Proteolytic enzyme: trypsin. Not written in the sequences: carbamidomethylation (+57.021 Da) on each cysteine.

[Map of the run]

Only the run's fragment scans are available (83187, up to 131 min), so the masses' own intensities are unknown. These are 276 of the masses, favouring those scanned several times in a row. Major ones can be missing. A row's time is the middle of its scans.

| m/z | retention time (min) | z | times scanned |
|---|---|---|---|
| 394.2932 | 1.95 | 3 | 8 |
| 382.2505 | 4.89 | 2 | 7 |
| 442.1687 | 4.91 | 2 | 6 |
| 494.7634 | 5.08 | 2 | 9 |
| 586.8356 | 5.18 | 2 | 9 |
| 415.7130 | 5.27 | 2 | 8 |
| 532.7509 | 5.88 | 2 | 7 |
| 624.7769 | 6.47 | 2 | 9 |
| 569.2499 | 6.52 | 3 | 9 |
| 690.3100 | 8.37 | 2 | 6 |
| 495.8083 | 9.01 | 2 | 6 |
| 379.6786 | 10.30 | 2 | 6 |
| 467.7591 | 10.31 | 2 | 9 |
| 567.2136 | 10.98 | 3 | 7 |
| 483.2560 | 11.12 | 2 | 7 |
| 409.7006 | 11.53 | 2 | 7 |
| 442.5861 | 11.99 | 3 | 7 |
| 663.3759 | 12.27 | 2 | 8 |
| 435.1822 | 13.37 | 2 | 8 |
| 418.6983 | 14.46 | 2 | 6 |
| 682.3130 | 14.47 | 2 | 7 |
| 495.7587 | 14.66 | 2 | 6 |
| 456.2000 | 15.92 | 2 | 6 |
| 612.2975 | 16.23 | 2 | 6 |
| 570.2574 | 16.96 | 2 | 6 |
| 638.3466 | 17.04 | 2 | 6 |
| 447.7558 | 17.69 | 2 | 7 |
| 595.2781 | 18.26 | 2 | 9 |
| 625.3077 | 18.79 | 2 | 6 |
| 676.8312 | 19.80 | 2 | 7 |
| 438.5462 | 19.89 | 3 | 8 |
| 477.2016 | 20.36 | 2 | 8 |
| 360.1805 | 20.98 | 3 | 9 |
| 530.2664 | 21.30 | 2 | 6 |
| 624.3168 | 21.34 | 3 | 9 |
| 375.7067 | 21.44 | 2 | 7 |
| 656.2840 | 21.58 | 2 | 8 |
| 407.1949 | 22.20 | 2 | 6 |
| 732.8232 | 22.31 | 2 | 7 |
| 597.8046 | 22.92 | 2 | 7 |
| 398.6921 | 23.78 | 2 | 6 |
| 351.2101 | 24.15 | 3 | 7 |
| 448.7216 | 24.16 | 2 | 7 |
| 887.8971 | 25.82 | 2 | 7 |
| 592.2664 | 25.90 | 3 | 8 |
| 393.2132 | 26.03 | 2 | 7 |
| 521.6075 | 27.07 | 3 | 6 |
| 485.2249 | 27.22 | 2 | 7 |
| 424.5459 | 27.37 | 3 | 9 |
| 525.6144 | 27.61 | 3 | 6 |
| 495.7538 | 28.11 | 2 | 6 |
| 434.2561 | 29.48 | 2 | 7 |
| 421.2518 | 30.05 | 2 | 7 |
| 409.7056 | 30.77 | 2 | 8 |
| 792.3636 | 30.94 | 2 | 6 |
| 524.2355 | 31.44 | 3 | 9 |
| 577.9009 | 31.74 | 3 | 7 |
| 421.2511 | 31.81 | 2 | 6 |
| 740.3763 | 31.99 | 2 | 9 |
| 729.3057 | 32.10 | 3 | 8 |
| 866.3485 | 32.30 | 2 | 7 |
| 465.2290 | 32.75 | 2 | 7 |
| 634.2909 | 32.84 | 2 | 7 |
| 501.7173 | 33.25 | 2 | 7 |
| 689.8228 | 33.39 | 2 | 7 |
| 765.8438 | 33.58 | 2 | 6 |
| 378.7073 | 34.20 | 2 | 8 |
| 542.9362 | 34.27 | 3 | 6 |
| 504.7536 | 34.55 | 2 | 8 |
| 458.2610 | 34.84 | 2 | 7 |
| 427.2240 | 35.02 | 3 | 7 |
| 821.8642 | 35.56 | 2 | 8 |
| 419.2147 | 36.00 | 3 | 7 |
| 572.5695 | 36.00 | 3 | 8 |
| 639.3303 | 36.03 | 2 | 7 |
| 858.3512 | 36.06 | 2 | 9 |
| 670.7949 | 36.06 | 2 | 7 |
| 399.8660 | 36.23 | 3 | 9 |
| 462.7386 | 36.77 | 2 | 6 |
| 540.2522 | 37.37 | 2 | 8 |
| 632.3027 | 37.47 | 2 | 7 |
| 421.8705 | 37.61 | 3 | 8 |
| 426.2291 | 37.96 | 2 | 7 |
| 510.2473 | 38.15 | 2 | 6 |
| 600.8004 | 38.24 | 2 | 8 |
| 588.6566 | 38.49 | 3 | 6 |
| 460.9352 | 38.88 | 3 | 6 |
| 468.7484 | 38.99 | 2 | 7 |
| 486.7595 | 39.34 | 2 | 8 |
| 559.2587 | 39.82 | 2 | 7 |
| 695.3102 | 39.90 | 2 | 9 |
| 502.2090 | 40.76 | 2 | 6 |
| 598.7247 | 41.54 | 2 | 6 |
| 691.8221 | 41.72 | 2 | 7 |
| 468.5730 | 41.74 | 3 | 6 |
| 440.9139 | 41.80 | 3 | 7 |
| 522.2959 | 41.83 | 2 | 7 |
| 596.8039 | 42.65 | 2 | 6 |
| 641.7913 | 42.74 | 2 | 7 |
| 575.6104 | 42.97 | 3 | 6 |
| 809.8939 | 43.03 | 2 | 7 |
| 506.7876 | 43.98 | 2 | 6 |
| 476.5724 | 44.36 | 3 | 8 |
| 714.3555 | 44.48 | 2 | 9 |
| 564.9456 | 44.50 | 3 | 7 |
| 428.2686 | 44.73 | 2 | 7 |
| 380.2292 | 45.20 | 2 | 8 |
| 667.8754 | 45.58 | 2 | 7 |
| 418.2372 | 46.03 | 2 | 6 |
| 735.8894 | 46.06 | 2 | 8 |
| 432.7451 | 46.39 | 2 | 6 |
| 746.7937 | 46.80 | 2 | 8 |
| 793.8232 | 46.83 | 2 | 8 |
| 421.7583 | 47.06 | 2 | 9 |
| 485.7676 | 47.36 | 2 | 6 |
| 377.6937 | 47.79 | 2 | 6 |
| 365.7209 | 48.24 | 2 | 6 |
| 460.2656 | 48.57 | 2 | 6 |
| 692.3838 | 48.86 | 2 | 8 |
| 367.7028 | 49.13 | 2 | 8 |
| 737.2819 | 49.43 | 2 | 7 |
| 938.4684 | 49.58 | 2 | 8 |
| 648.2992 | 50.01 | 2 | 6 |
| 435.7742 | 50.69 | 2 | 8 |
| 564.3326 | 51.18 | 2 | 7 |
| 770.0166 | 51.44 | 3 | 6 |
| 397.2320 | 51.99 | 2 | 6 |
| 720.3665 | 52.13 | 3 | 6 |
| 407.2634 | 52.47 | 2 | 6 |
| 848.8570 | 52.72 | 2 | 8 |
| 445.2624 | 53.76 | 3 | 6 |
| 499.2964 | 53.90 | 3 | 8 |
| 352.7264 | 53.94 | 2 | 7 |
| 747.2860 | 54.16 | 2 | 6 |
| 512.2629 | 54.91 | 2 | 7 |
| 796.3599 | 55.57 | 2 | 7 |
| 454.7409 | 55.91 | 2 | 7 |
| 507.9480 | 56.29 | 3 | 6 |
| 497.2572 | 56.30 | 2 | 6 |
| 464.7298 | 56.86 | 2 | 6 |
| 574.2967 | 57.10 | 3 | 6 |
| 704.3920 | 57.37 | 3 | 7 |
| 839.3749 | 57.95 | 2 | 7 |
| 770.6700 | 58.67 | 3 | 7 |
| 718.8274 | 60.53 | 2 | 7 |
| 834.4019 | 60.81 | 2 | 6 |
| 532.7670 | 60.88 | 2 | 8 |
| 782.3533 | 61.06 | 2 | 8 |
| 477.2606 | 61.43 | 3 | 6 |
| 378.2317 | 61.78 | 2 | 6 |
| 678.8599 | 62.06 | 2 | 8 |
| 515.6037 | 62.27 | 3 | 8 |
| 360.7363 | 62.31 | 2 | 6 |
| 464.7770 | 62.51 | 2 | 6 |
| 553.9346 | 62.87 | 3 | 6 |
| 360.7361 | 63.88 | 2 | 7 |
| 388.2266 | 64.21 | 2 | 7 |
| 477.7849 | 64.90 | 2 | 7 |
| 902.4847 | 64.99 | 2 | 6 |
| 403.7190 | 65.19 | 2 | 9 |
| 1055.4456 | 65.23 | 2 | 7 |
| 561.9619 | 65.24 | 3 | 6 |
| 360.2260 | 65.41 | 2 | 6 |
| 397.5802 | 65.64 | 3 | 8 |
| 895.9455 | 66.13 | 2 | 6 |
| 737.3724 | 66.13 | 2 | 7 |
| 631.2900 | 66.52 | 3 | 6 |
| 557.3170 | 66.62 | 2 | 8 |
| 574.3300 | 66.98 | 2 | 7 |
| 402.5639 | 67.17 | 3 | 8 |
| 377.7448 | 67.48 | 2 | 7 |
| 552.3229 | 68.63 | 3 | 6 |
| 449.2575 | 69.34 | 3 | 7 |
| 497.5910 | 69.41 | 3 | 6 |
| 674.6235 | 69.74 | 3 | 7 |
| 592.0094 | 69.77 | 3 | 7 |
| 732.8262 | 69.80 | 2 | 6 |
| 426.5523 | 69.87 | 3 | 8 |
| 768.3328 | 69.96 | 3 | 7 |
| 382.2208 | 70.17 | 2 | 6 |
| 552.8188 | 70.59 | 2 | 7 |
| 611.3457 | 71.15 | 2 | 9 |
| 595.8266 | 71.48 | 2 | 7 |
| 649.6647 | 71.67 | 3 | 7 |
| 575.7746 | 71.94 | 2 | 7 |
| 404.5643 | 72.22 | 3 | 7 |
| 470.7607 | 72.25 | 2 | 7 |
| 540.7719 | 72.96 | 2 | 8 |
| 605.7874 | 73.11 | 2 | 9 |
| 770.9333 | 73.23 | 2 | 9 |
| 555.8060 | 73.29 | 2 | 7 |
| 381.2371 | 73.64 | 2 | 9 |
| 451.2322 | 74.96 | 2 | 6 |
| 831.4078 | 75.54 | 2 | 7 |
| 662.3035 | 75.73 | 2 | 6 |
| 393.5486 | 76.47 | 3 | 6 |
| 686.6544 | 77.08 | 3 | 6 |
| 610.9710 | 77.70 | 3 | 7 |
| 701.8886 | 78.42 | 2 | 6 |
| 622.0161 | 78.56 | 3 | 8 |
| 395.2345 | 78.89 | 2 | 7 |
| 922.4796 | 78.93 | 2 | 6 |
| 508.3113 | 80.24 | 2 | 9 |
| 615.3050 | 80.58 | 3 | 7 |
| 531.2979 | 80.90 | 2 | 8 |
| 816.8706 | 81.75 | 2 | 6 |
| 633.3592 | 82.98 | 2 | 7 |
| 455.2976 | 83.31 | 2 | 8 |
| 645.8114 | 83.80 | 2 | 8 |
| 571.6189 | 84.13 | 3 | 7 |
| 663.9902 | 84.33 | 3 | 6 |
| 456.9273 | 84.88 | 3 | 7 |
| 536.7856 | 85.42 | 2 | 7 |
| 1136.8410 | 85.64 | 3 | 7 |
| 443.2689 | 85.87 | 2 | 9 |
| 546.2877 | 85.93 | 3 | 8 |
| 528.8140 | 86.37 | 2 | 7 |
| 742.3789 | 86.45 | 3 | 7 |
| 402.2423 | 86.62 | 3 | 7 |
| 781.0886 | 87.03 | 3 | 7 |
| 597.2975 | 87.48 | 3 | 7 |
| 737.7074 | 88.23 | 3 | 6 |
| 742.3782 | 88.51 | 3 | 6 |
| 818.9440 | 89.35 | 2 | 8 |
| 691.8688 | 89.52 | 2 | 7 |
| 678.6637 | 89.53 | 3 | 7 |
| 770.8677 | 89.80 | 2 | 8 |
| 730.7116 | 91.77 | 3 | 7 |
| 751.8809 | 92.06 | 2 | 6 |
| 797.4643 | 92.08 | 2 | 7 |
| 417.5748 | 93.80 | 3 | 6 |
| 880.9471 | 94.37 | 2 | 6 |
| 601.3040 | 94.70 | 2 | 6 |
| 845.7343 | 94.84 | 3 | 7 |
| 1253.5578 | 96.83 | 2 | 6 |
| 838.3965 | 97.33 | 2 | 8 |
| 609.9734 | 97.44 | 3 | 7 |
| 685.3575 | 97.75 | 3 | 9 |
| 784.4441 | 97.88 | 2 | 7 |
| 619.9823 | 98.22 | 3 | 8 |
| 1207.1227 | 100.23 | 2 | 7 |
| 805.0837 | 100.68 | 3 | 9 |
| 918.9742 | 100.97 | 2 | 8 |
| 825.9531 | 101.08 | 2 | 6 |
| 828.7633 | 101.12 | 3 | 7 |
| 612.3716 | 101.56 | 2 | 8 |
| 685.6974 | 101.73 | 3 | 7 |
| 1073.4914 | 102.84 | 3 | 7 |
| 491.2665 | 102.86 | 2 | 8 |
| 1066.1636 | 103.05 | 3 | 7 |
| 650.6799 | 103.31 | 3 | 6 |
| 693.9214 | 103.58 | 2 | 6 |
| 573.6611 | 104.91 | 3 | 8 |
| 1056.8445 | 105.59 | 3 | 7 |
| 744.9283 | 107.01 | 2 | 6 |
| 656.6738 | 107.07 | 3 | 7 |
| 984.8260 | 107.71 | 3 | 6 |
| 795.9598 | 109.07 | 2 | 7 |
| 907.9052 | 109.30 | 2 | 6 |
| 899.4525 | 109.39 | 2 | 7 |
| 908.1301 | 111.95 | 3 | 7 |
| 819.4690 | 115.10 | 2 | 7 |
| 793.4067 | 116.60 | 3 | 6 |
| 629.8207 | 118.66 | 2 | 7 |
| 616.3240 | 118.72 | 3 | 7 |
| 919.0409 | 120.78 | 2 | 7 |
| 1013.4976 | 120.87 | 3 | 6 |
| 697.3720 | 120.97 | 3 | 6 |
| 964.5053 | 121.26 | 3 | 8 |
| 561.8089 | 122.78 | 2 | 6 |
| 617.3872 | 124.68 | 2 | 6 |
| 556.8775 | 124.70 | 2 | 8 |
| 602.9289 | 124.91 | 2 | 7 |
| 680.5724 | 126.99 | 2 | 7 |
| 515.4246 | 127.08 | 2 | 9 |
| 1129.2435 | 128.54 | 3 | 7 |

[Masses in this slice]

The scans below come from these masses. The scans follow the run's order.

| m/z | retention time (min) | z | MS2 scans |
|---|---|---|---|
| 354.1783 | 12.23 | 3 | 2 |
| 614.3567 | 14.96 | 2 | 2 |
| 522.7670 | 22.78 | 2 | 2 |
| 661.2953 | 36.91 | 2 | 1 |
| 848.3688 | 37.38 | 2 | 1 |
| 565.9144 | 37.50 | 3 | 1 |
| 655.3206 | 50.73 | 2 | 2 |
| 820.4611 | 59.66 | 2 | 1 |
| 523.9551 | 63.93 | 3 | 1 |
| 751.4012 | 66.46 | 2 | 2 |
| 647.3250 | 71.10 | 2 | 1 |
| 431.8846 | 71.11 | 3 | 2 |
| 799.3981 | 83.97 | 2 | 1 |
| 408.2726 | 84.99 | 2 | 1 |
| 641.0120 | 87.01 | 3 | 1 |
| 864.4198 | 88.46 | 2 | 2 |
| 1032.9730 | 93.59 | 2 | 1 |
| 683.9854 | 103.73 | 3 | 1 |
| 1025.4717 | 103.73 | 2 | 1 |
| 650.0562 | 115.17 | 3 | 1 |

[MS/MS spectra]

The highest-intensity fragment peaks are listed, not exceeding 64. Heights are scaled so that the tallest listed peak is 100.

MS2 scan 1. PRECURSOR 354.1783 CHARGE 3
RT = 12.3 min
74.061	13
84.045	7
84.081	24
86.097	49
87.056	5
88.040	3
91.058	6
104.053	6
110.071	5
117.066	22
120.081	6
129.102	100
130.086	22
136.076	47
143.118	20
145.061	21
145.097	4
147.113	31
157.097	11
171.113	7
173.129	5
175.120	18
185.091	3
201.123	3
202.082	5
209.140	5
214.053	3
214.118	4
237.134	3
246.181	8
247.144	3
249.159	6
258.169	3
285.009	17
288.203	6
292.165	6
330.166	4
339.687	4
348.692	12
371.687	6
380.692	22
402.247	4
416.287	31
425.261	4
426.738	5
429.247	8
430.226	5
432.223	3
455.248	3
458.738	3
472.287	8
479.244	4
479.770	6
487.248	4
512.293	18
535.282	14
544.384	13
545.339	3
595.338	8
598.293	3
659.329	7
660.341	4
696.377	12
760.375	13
Matched peaks:
175.120,y1
288.203,y2
425.261,y3
512.293,y4
659.329,y5
330.166,y5^2+
760.375,y6
380.692,y6^2+
430.226,y7^2+
458.738,y8^2+
487.248,y9^2+
145.061,b2
202.082,b3
696.377,y6-64
348.692,y6-64^2+
371.687,y6-18^2+
426.738,y8-64^2+
455.248,y9-64^2+
117.066,a2
214.118,internal GGV
74.061,imm. T
86.097,imm. L/I
104.053,imm. M
110.071,imm. H
Likeliest peptide: SGGVTM(ox)SHLR
Match probability: 0.99
Alternatives: n/a

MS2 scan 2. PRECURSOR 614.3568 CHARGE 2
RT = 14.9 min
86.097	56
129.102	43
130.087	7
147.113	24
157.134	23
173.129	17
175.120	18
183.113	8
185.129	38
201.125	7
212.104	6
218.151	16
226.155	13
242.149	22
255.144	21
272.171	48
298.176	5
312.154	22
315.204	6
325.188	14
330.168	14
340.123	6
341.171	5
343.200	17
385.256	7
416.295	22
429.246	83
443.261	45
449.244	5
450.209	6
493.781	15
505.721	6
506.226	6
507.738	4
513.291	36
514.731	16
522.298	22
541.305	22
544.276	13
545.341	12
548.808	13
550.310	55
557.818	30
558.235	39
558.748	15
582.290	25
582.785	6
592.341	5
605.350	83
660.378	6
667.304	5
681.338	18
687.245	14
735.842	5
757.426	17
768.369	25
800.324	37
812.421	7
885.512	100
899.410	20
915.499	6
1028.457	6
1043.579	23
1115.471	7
Matched peaks:
147.113,y1
416.295,y3
545.341,y4
660.378,y5
885.512,y7
443.261,y7^2+
493.781,y8^2+
1043.579,y9
522.298,y9^2+
557.818,y10^2+
185.129,b2
242.149,b3
343.200,b4
812.421,b8
541.305,b10^2+
129.102,y1-18
130.087,y1-17
513.291,y9-18^2+
548.808,y10-18^2+
325.188,b4-18
157.134,a2
315.204,a4
605.350,precursor-18^2+
226.155,internal PK
86.097,imm. L/I
Likeliest peptide: IAGTPKDEIRK
Match probability: 0.99
Alternatives: n/a

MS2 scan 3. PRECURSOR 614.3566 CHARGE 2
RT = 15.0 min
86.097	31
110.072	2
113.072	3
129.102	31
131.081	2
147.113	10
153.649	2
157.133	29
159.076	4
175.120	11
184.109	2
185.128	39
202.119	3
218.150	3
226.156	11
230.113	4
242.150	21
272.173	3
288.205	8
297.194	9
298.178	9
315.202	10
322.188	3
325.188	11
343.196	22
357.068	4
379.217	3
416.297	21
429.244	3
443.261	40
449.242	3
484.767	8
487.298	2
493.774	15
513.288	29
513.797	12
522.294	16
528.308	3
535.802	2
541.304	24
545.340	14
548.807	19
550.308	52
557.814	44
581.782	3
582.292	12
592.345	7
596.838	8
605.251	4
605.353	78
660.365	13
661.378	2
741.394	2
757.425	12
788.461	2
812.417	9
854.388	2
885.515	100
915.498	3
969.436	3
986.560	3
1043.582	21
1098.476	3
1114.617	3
The same precursor as scan 2 and at about the same time. The peaks in common include that scan's y3, y4, y5, y7, y7^2+, y9, y9^2+ and y10^2+.
Matched peaks:
147.113,y1
416.297,y3
545.340,y4
660.365,y5
788.461,y6
885.515,y7
443.261,y7^2+
986.560,y8
1043.582,y9
522.294,y9^2+
1114.617,y10
557.814,y10^2+
185.128,b2
242.150,b3
343.196,b4
812.417,b8
541.304,b10^2+
129.102,y1-18
528.308,y4-17
513.288,y9-18^2+
548.807,y10-18^2+
325.188,b4-18
157.133,a2
315.202,a4
605.353,precursor-18^2+
131.081,internal GT-28
159.076,internal GT
226.156,internal PK
230.113,internal AGT
86.097,imm. L/I
Likeliest peptide: IAGTPKDEIRK
Match probability: 0.99
Alternatives: n/a

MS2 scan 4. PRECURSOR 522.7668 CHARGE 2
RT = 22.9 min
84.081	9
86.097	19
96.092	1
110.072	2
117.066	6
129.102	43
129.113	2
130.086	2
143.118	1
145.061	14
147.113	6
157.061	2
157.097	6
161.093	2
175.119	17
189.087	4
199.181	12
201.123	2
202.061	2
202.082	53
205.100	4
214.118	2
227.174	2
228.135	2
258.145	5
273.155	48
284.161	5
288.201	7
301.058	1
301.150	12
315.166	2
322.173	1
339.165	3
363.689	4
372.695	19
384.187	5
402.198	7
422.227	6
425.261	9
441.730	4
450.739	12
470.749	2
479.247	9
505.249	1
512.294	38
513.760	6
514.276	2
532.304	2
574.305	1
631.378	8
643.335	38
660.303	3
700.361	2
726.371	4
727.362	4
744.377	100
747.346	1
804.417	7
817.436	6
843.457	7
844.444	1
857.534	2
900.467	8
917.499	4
Against scan 1, this peptide measures about 15.99 Da lighter. Recurring here: that scan's b2, b3, y1, y2, y3 and y4. Shifted by that mass, divided by the ion's charge: that scan's y5 to 643.335, y5^2+ to 322.173, y6 to 744.377, y6^2+ to 372.695, y7^2+ to 422.227.
Matched peaks:
175.119,y1
288.201,y2
425.261,y3
512.294,y4
643.335,y5
322.173,y5^2+
744.377,y6
372.695,y6^2+
843.457,y7
422.227,y7^2+
900.467,y8
450.739,y8^2+
479.247,y9^2+
145.061,b2
202.082,b3
301.150,b4
402.198,b5
726.371,y6-18
727.362,y6-17
363.689,y6-18^2+
441.730,y8-18^2+
384.187,b5-18
117.066,a2
273.155,a4
513.760,precursor-18^2+
129.102,internal GV-28
157.097,internal GV
201.123,internal VT
214.118,internal GGV
258.145,internal GVT
315.166,internal GGVT
86.097,imm. L/I
110.072,imm. H
129.113,imm. R
Likeliest peptide: SGGVTMSHLR
Match probability: 0.99
Alternatives: n/a

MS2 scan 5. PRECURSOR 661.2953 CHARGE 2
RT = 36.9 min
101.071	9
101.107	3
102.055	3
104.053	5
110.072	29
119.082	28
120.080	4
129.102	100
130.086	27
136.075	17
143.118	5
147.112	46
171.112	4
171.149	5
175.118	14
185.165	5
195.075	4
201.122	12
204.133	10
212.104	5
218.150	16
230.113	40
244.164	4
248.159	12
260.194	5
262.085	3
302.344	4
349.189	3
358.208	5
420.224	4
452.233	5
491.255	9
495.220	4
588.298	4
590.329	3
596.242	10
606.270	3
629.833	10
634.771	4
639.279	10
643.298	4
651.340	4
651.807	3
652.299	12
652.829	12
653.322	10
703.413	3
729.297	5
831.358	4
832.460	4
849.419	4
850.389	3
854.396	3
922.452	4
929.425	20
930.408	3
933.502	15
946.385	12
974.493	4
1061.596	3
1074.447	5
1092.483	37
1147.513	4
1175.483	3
Matched peaks:
147.112,y1
248.159,y2
491.255,y4
729.297,y6
929.425,y8
1092.483,y9
230.113,b2
831.358,b7
946.385,b8
1074.447,b9
1175.483,b10
129.102,y1-18
130.086,y1-17
358.208,y3-18
212.104,b2-18
652.299,precursor-18^2+
101.071,imm. Q
101.107,imm. K
136.075,imm. Y
Likeliest peptide: TQYSLTDDQTK, carrying a sodium ion in place of a proton (+21.982 Da) at an undetermined site
Match probability: 0.90
Alternatives: n/a

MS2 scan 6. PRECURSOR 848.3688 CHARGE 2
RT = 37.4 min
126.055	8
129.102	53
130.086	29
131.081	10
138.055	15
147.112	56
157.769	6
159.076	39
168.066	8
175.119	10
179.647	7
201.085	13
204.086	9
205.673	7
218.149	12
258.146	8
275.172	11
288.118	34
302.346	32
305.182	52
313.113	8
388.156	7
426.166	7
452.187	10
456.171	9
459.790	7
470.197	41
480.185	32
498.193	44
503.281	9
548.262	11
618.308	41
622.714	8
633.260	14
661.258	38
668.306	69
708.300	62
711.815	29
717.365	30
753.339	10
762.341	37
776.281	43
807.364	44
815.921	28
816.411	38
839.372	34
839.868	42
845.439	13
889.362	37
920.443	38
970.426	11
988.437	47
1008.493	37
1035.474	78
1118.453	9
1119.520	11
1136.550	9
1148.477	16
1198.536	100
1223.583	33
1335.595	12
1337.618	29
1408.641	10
Matched peaks:
147.112,y1
218.149,y2
305.182,y3
548.262,y5
708.300,y6
807.364,y7
920.443,y8
1035.474,y9
1198.536,y10
1335.595,y11
668.306,y11^2+
711.815,y12^2+
762.341,y13^2+
498.193,b5
661.258,b6
776.281,b7
889.362,b8
988.437,b9
1148.477,b10
129.102,y1-18
130.086,y1-17
753.339,y13-18^2+
480.185,b5-18
970.426,b9-18
470.197,a5
633.260,a6
839.372,precursor-18^2+
131.081,internal SA-28
159.076,internal SA
288.118,internal ESA
839.868,precursor-18^2+ isotope
Likeliest peptide: GDTSHYDLVCNESAK
Match probability: 0.99
Alternatives: n/a

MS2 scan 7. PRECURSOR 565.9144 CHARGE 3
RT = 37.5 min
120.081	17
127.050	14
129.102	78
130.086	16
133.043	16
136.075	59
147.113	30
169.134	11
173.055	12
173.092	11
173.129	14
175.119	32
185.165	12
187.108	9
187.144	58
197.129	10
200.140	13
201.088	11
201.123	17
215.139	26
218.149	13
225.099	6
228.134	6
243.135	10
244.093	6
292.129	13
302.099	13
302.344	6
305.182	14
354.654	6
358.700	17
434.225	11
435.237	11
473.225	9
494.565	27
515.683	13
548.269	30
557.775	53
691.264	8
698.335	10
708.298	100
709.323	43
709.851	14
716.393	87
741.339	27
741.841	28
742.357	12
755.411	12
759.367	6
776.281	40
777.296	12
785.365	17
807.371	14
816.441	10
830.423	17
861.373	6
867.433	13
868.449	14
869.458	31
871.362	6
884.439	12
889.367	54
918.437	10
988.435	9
Same neutral mass as scan 6, in a different charge state and at about the same time. Shared peaks include scan 6's b8, b9, y1, y2, y3, y5, y6 and y7.
Matched peaks:
147.113,y1
218.149,y2
305.182,y3
434.225,y4
548.269,y5
708.298,y6
354.654,y6^2+
807.371,y7
173.055,b2
776.281,b7
889.367,b8
988.435,b9
129.102,y1-18
130.086,y1-17
200.140,y2-18
201.123,y2-17
691.264,y6-17
871.362,b8-18
861.373,a8
133.043,imm. C(cam)
136.075,imm. Y
Likeliest peptide: GDTSHYDLVCNESAK
Match probability: 0.99
Alternatives: n/a

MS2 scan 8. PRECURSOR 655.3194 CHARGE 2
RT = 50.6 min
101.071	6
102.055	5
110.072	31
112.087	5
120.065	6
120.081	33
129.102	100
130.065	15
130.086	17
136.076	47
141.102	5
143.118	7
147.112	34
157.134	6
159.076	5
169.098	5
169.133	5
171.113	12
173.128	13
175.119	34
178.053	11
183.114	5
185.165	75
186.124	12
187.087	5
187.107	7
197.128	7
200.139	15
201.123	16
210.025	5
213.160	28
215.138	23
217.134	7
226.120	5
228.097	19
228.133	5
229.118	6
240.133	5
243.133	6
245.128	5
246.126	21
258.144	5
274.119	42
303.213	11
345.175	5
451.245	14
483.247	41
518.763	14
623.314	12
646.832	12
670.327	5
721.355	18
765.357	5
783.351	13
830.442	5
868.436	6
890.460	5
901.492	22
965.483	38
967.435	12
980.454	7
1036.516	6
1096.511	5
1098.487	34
Matched peaks:
175.119,y1
303.213,y2
721.355,y6
868.436,y7
965.483,y8
483.247,y8^2+
1036.516,y9
518.763,y9^2+
274.119,b2
901.492,y8-64
451.245,y8-64^2+
246.126,a2
102.055,imm. E
112.087,imm. R-17
120.081,imm. F
Likeliest peptide: SWAPFAAM(ox)EKR
Match probability: 0.98
Alternatives: n/a

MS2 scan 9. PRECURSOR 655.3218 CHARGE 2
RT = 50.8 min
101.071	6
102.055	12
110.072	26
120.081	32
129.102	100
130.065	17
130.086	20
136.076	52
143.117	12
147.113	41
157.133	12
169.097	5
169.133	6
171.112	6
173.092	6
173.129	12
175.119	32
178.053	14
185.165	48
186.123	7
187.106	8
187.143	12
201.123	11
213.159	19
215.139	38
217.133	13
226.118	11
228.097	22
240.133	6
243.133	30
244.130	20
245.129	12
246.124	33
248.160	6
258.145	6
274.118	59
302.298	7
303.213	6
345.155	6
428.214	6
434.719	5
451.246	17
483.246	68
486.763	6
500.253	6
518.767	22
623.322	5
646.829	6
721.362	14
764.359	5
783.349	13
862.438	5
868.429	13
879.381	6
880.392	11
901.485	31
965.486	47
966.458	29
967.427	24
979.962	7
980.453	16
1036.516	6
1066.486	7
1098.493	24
Same precursor as scan 8 and at about the same time. Shared peaks include that scan's y1, y2, y6, y7, y8, y8^2+, y9 and y9^2+.
Matched peaks:
175.119,y1
303.213,y2
721.362,y6
868.429,y7
434.719,y7^2+
965.486,y8
483.246,y8^2+
1036.516,y9
518.767,y9^2+
274.118,b2
345.155,b3
901.485,y8-64
451.246,y8-64^2+
486.763,y9-64^2+
246.124,a2
623.322,precursor-64^2+
102.055,imm. E
120.081,imm. F
Likeliest peptide: SWAPFAAM(ox)EKR
Match probability: 0.99
Alternatives: n/a

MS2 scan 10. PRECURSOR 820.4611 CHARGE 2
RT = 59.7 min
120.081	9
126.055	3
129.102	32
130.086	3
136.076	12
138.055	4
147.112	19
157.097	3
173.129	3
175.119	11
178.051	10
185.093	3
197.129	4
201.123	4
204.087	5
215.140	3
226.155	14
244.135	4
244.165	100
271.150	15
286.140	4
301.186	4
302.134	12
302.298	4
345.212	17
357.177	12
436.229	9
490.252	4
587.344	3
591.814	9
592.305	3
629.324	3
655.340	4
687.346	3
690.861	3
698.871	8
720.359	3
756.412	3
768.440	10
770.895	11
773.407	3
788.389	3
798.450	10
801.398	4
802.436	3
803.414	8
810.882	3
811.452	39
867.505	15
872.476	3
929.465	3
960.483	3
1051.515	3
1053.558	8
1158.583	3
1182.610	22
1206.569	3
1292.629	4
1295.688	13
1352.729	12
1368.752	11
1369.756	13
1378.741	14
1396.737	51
Matched peaks:
147.112,y1
244.165,y2
345.212,y3
587.344,y5
773.407,y7
872.476,y8
1369.756,y13
271.150,b3
655.340,b7
768.440,b8
867.505,b9
1053.558,b11
1182.610,b12
591.814,b12^2+
1295.688,b13
1396.737,b14
698.871,b14^2+
129.102,y1-18
130.086,y1-17
226.155,y2-18
1352.729,y13-17
1378.741,b14-18
1368.752,a14
811.452,precursor-18^2+
157.097,internal VG
173.129,internal SI-28
185.093,internal PS
197.129,internal LT-18
201.123,internal SI
215.140,internal LT
286.140,internal VGE
Likeliest peptide: GGRPSSIIVGEELTPK
Match probability: 0.90
Alternatives: n/a

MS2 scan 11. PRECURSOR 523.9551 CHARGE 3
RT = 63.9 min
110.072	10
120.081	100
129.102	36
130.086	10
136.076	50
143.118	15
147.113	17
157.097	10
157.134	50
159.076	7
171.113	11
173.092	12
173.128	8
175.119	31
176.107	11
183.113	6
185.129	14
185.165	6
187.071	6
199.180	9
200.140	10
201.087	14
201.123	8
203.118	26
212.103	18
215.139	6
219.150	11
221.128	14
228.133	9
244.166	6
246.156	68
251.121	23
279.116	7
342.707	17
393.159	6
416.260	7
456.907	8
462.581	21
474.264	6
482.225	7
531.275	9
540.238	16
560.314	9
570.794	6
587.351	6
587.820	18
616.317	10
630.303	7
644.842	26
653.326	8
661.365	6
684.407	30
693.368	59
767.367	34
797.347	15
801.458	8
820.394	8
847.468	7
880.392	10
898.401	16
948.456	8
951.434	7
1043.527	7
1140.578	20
Matched peaks:
175.119,y1
246.156,y2
531.275,y9^2+
587.820,y10^2+
644.842,y11^2+
693.368,y12^2+
462.581,y12^3+
185.129,b2
157.134,a2
136.076,imm. Y
Likeliest peptide: AIPNLNVYRPADAR
Match probability: 0.98
Alternatives: n/a

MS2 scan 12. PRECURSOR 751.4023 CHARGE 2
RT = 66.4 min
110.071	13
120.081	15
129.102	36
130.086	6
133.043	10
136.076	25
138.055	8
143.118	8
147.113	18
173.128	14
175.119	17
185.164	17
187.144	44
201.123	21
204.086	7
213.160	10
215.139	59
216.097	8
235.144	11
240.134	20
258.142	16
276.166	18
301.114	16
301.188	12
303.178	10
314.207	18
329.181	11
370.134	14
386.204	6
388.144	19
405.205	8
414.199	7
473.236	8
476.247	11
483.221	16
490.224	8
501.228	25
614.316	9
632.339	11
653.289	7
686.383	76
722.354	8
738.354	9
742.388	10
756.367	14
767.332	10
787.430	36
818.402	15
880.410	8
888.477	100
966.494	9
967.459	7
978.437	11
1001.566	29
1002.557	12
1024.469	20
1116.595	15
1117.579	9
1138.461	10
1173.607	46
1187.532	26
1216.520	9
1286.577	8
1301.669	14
Matched peaks:
175.119,y1
276.166,y2
405.205,y3
476.247,y4
686.383,y6
787.430,y7
888.477,y8
1001.566,y9
1116.595,y10
1173.607,y11
1301.669,y13
201.123,b2
258.142,b3
329.181,b4
386.204,b5
501.228,b6
614.316,b7
240.134,b3-18
483.221,b6-18
173.128,a2
301.188,a4
473.236,a6
742.388,precursor-18^2+
187.144,internal IT-28
215.139,internal IT
216.097,internal SGA
301.114,internal GAGD
Likeliest peptide: ISGAGDITTPIAETR
Match probability: 0.90
Alternatives: n/a

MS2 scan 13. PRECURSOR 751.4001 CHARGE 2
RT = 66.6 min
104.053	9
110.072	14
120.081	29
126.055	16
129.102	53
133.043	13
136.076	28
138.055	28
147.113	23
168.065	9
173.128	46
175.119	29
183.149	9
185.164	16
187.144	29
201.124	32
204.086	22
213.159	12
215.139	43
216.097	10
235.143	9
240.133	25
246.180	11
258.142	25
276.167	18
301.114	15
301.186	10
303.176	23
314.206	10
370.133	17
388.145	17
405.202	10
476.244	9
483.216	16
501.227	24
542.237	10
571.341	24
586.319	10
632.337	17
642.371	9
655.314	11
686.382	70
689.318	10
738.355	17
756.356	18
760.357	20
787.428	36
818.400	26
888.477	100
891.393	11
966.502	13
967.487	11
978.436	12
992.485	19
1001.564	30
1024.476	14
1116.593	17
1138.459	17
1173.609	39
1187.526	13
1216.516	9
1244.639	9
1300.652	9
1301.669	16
Same precursor as scan 12 and at about the same time. The peaks in common include that scan's y4, y6, y7, y8, y9, y10, y11 and y13.
Matched peaks:
175.119,y1
276.167,y2
405.202,y3
476.244,y4
686.382,y6
787.428,y7
888.477,y8
1001.564,y9
1116.593,y10
1173.609,y11
1244.639,y12
1301.669,y13
201.124,b2
258.142,b3
501.227,b6
240.133,b3-18
483.216,b6-18
173.128,a2
187.144,internal IT-28
215.139,internal IT
216.097,internal SGA
301.114,internal GAGD
Likeliest peptide: ISGAGDITTPIAETR
Match probability: 0.99
Alternatives: n/a

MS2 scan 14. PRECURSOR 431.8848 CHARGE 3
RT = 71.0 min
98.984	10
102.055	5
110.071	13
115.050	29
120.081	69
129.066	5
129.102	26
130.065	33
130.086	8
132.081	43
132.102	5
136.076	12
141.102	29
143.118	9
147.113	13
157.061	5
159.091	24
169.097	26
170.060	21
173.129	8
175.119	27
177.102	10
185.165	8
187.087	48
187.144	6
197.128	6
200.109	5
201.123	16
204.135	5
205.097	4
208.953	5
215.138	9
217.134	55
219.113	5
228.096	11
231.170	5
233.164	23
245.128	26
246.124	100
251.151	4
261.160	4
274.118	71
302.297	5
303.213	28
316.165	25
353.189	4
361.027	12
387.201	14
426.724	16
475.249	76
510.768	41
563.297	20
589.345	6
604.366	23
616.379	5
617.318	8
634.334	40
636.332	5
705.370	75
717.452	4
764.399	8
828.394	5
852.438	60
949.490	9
Compared with scan 8, this peptide measures about 15.99 Da lighter. Recurring here: scan 8's b2, y1 and y2. Shifted by that mass, divided by the ion's charge: scan 8's y6 to 705.370, y7 to 852.438, y8 to 949.490, y8^2+ to 475.249, y9^2+ to 510.768.
Matched peaks:
175.119,y1
303.213,y2
563.297,y4
634.334,y5
705.370,y6
353.189,y6^2+
852.438,y7
426.724,y7^2+
949.490,y8
475.249,y8^2+
510.768,y9^2+
274.118,b2
246.124,a2
141.102,internal AP-28
169.097,internal AP
217.134,internal PF-28
219.113,internal FA
245.128,internal PF
316.165,internal APF
387.201,internal APFA
102.055,imm. E
120.081,imm. F
159.091,imm. W
Likeliest peptide: SWAPFAAMEKR
Match probability: 0.99
Alternatives: n/a

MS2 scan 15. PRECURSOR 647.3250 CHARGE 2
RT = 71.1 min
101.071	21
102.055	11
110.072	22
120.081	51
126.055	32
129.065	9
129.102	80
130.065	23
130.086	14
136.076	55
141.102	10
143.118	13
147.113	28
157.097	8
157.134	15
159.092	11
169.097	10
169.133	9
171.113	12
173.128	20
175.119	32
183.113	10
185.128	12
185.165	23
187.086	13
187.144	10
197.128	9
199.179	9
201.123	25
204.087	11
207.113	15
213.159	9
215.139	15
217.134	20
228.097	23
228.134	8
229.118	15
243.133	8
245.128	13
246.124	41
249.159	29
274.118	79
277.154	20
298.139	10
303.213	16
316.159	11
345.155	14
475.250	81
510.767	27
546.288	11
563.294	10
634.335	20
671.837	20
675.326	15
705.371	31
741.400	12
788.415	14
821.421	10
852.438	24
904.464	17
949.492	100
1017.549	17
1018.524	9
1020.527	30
The same neutral mass as scan 14, in a different charge state and at about the same time. Shared peaks include that scan's y2, y4, y5, y6, y7, y8, y8^2+ and y9^2+.
Matched peaks:
175.119,y1
303.213,y2
563.294,y4
634.335,y5
705.371,y6
852.438,y7
949.492,y8
475.250,y8^2+
1020.527,y9
510.767,y9^2+
274.118,b2
345.155,b3
246.124,a2
141.102,internal AP-28
169.097,internal AP
217.134,internal PF-28
245.128,internal PF
102.055,imm. E
120.081,imm. F
159.092,imm. W
Likeliest peptide: SWAPFAAMEKR
Match probability: 0.99
Alternatives: n/a

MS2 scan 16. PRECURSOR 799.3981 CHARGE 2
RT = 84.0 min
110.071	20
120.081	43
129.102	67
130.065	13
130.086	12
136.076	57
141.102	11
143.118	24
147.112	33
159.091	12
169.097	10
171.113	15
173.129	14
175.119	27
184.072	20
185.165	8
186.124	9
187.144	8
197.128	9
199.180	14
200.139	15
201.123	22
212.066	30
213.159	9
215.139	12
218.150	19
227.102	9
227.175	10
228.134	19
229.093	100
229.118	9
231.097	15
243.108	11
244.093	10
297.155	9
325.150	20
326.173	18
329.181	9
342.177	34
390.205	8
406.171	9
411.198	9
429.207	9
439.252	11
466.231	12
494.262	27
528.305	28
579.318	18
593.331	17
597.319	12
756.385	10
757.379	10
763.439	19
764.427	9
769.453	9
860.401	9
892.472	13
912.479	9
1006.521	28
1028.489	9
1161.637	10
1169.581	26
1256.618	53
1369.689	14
Matched peaks:
147.112,y1
218.150,y2
494.262,y4
593.331,y5
763.439,y7
892.472,y8
1006.521,y9
1169.581,y10
1256.618,y11
1369.689,y12
229.093,b2
342.177,b3
429.207,b4
129.102,y1-18
130.086,y1-17
200.139,y2-18
201.123,y2-17
329.181,y3-18
212.066,b2-17
325.150,b3-17
411.198,b4-18
143.118,internal GL-28
171.113,internal GL
185.165,internal LV-28
213.159,internal LV
228.134,internal NL
244.093,internal NE
120.081,imm. F
136.076,imm. Y
Likeliest peptide: NNLSYNEGLVFEAK
Match probability: 0.99
Alternatives: n/a

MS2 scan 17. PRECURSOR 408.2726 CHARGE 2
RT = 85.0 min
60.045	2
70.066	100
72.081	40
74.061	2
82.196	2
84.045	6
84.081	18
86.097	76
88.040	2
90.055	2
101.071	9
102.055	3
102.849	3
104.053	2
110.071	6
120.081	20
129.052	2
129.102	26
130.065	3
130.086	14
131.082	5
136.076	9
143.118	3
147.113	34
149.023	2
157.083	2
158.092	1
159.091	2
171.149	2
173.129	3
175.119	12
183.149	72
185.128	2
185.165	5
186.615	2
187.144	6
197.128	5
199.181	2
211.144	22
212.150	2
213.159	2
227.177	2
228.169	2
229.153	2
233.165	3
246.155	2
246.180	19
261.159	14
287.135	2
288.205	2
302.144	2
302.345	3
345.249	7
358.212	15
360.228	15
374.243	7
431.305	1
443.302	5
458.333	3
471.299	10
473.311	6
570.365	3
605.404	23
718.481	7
Matched peaks:
147.113,y1
246.180,y2
345.249,y3
458.333,y4
605.404,y5
718.481,y6
211.144,b2
358.212,b3
471.299,b4
570.365,b5
129.102,y1-18
130.086,y1-17
228.169,y2-18
229.153,y2-17
183.149,a2
443.302,a4
185.165,internal LV-28
213.159,internal LV
233.165,internal LF-28
261.159,internal LF
360.228,internal FLV
374.243,internal LFL
473.311,internal LFLV
70.066,imm. P
72.081,imm. V
84.081,imm. K-17
86.097,imm. L/I
120.081,imm. F
Likeliest peptide: PLFLVVK
Match probability: 0.99
Alternatives: n/a

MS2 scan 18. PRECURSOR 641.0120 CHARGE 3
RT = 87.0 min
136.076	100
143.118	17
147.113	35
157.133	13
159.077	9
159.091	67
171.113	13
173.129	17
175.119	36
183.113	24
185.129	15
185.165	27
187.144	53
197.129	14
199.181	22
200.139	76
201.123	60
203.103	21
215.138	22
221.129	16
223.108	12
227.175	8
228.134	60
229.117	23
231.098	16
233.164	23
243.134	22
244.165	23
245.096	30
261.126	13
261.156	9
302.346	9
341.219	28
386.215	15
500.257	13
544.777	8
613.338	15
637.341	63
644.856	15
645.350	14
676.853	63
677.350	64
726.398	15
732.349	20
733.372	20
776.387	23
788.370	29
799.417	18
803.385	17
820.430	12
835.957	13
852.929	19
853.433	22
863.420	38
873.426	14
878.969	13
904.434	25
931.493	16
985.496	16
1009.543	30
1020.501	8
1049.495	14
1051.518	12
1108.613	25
Matched peaks:
175.119,y1
637.341,y5
1009.543,y9
1108.613,y10
676.853,y12^2+
228.134,b2
341.219,b3
644.856,y12-64^2+
200.139,a2
677.350,y12^2+ isotope
Likeliest peptide: NLIEVPM(ox)VGTTIPHEVR
Match probability: 0.99
Alternatives: n/a

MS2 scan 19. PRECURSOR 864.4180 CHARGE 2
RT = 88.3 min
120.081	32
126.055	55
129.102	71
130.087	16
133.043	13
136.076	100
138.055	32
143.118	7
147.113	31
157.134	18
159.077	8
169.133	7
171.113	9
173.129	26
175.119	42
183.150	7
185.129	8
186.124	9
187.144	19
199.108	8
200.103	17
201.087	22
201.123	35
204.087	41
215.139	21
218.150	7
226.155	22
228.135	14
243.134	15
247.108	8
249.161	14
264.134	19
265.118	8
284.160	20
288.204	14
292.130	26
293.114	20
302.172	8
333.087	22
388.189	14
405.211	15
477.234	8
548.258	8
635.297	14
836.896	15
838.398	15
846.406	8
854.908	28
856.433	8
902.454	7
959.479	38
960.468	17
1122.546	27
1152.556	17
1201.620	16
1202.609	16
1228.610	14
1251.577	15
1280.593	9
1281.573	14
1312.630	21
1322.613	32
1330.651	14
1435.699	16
Matched peaks:
175.119,y1
288.204,y2
902.454,y7
959.479,y8
1122.546,y9
1251.577,y10
1322.613,y11
1435.699,y12
292.130,b2
405.211,b3
388.189,b3-17
264.134,a2
854.908,precursor-18^2+
477.234,internal YIAE
136.076,imm. Y
Likeliest peptide: QYIAEYGQDLEEIR selected as M+1
Match probability: 0.98
Alternatives: n/a

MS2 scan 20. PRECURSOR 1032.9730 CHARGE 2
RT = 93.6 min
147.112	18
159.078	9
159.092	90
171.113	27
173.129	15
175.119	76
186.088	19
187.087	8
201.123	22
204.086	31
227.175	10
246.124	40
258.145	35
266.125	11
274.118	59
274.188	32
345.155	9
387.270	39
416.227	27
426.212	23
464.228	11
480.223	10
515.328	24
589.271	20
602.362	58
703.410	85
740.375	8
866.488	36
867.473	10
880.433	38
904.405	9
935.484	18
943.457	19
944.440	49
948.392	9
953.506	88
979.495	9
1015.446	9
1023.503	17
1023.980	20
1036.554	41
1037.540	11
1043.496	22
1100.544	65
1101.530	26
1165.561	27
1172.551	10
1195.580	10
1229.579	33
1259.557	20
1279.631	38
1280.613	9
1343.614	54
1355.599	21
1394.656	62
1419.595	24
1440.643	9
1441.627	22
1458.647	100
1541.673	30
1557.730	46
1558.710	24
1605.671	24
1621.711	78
Matched peaks:
175.119,y1
274.188,y2
387.270,y3
515.328,y4
602.362,y5
703.410,y6
866.488,y7
953.506,y8
1100.544,y9
1229.579,y10
1343.614,y11
1458.647,y12
1621.711,y13
904.405,y14^2+
171.113,b2
258.145,b3
935.484,y8-18
1279.631,y11-64
1394.656,y12-64
1440.643,y12-18
1441.627,y12-17
426.212,b4-18
589.271,b5-18
1023.980,precursor-18^2+
159.078,internal AS
246.124,internal SW-28
274.118,internal SW
345.155,internal ASW
159.092,imm. W
Likeliest peptide: VASWYDNEM(ox)SYTSQLVR
Match probability: 0.99
Alternatives: n/a
Looks chimeric with: ANFEGECSEVGM(ox)YLAM(ox)AR, 2+, precursor 1033.93. Ions: b2 186.088, y4 464.228, y6 740.375, y9 1043.496, y10 1172.551, y14 1605.671

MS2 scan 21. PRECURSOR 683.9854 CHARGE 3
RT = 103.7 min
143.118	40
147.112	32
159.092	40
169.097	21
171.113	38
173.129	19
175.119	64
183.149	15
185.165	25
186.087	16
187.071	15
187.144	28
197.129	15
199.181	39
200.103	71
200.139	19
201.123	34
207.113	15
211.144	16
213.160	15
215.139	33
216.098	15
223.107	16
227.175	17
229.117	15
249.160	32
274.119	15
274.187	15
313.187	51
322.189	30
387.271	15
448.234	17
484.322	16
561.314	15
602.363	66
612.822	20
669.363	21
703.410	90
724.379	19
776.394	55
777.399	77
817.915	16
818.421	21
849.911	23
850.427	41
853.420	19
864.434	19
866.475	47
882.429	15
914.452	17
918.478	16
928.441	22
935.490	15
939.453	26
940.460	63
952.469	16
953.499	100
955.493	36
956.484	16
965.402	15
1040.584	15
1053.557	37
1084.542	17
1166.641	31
Matched peaks:
175.119,y1
274.187,y2
387.271,y3
602.363,y5
703.410,y6
866.475,y7
953.499,y8
1084.542,y9
171.113,b2
965.402,b8
935.490,y8-18
143.118,a2
159.092,imm. W
Likeliest peptide: VASWYDNEMSYTSQLVR selected as M+1
Match probability: 0.99
Alternatives: n/a

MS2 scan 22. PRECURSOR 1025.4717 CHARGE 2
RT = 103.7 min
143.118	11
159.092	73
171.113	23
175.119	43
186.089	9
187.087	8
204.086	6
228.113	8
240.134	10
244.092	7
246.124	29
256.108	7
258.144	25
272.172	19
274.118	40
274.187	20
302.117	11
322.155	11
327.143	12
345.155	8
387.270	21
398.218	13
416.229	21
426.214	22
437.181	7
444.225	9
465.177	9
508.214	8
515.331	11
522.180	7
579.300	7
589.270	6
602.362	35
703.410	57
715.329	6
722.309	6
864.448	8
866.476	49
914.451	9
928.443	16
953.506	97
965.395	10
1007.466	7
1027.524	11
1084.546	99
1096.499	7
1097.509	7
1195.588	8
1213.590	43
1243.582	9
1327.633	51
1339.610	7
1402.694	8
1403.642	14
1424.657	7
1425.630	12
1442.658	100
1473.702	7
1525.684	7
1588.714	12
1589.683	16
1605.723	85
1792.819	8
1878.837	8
Matched peaks:
175.119,y1
274.187,y2
387.270,y3
515.331,y4
602.362,y5
703.410,y6
866.476,y7
953.506,y8
1084.546,y9
1213.590,y10
1327.633,y11
1442.658,y12
1605.723,y13
1878.837,y15
171.113,b2
258.144,b3
444.225,b4
722.309,b6
965.395,b8
1195.588,y10-18
1424.657,y12-18
1425.630,y12-17
240.134,b3-18
426.214,b4-18
143.118,a2
416.229,a4
244.092,internal NE
246.124,internal SW-28
256.108,internal SW-18
274.118,internal SW
327.143,internal ASW-18
345.155,internal ASW
437.181,internal SWY
465.177,internal WYD
522.180,internal YDNE
159.092,imm. W
Likeliest peptide: VASWYDNEMSYTSQLVR selected as M+1
Match probability: 0.99
Alternatives: n/a

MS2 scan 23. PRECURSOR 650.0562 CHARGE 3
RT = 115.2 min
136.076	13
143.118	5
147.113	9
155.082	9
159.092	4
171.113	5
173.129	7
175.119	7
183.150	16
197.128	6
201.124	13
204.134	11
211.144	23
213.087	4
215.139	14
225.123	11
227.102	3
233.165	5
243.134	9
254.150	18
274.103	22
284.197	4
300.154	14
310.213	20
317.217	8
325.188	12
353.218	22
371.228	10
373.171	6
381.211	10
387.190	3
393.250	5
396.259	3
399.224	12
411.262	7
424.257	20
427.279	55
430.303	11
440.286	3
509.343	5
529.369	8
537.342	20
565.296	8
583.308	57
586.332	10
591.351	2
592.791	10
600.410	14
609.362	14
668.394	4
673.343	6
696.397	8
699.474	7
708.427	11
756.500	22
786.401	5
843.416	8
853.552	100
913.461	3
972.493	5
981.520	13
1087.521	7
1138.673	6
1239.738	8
Matched peaks:
147.113,y1
204.134,y2
317.217,y3
430.303,y4
529.369,y5
600.410,y6
699.474,y7
756.500,y8
853.552,y9
427.279,y9^2+
1138.673,y12
1239.738,y13
243.134,b2
300.154,b3
399.224,b4
609.362,b6
708.427,b7
981.520,b10
225.123,b2-18
381.211,b4-18
591.351,b6-18
215.139,a2
371.228,a4
143.118,internal LG-28
155.082,internal PG
171.113,internal LG
173.129,internal VT-28
183.150,internal PL-28
197.128,internal VP
201.124,internal VT
211.144,internal PL
254.150,internal GVP
274.103,internal TGD
284.197,internal AVI
310.213,internal VPL
325.188,internal PGVA
373.171,internal VTGD
387.190,internal TGDI
411.262,internal PLVT
424.257,internal PGVAV
537.342,internal PGVAVI
583.308,internal PLVTGD
Likeliest peptide: ELGVPLVTGDIPGVAVILGK selected as M+1
Match probability: 0.99
Alternatives: n/a

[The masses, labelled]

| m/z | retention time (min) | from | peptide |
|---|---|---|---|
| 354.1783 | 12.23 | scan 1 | SGGVTM(ox)SHLR |
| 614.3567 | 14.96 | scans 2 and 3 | IAGTPKDEIRK |
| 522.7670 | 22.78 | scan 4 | SGGVTMSHLR |
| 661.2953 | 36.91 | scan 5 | TQYSLTDDQTK plus a sodium ion in place of a proton (+21.982 Da), site not determined |
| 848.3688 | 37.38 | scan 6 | GDTSHYDLVCNESAK |
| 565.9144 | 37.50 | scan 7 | GDTSHYDLVCNESAK |
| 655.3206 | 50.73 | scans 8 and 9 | SWAPFAAM(ox)EKR |
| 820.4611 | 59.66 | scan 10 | GGRPSSIIVGEELTPK |
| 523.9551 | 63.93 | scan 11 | AIPNLNVYRPADAR |
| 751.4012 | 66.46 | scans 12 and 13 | ISGAGDITTPIAETR |
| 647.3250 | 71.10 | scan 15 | SWAPFAAMEKR |
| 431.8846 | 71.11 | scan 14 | SWAPFAAMEKR |
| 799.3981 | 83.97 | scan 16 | NNLSYNEGLVFEAK |
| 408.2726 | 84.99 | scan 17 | PLFLVVK |
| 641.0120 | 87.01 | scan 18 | NLIEVPM(ox)VGTTIPHEVR |
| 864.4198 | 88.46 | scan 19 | QYIAEYGQDLEEIR selected as M+1 |
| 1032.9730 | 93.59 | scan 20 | VASWYDNEM(ox)SYTSQLVR |
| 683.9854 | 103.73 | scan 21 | VASWYDNEMSYTSQLVR selected as M+1 |
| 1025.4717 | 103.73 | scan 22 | VASWYDNEMSYTSQLVR selected as M+1 |
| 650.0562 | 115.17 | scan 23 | ELGVPLVTGDIPGVAVILGK selected as M+1 |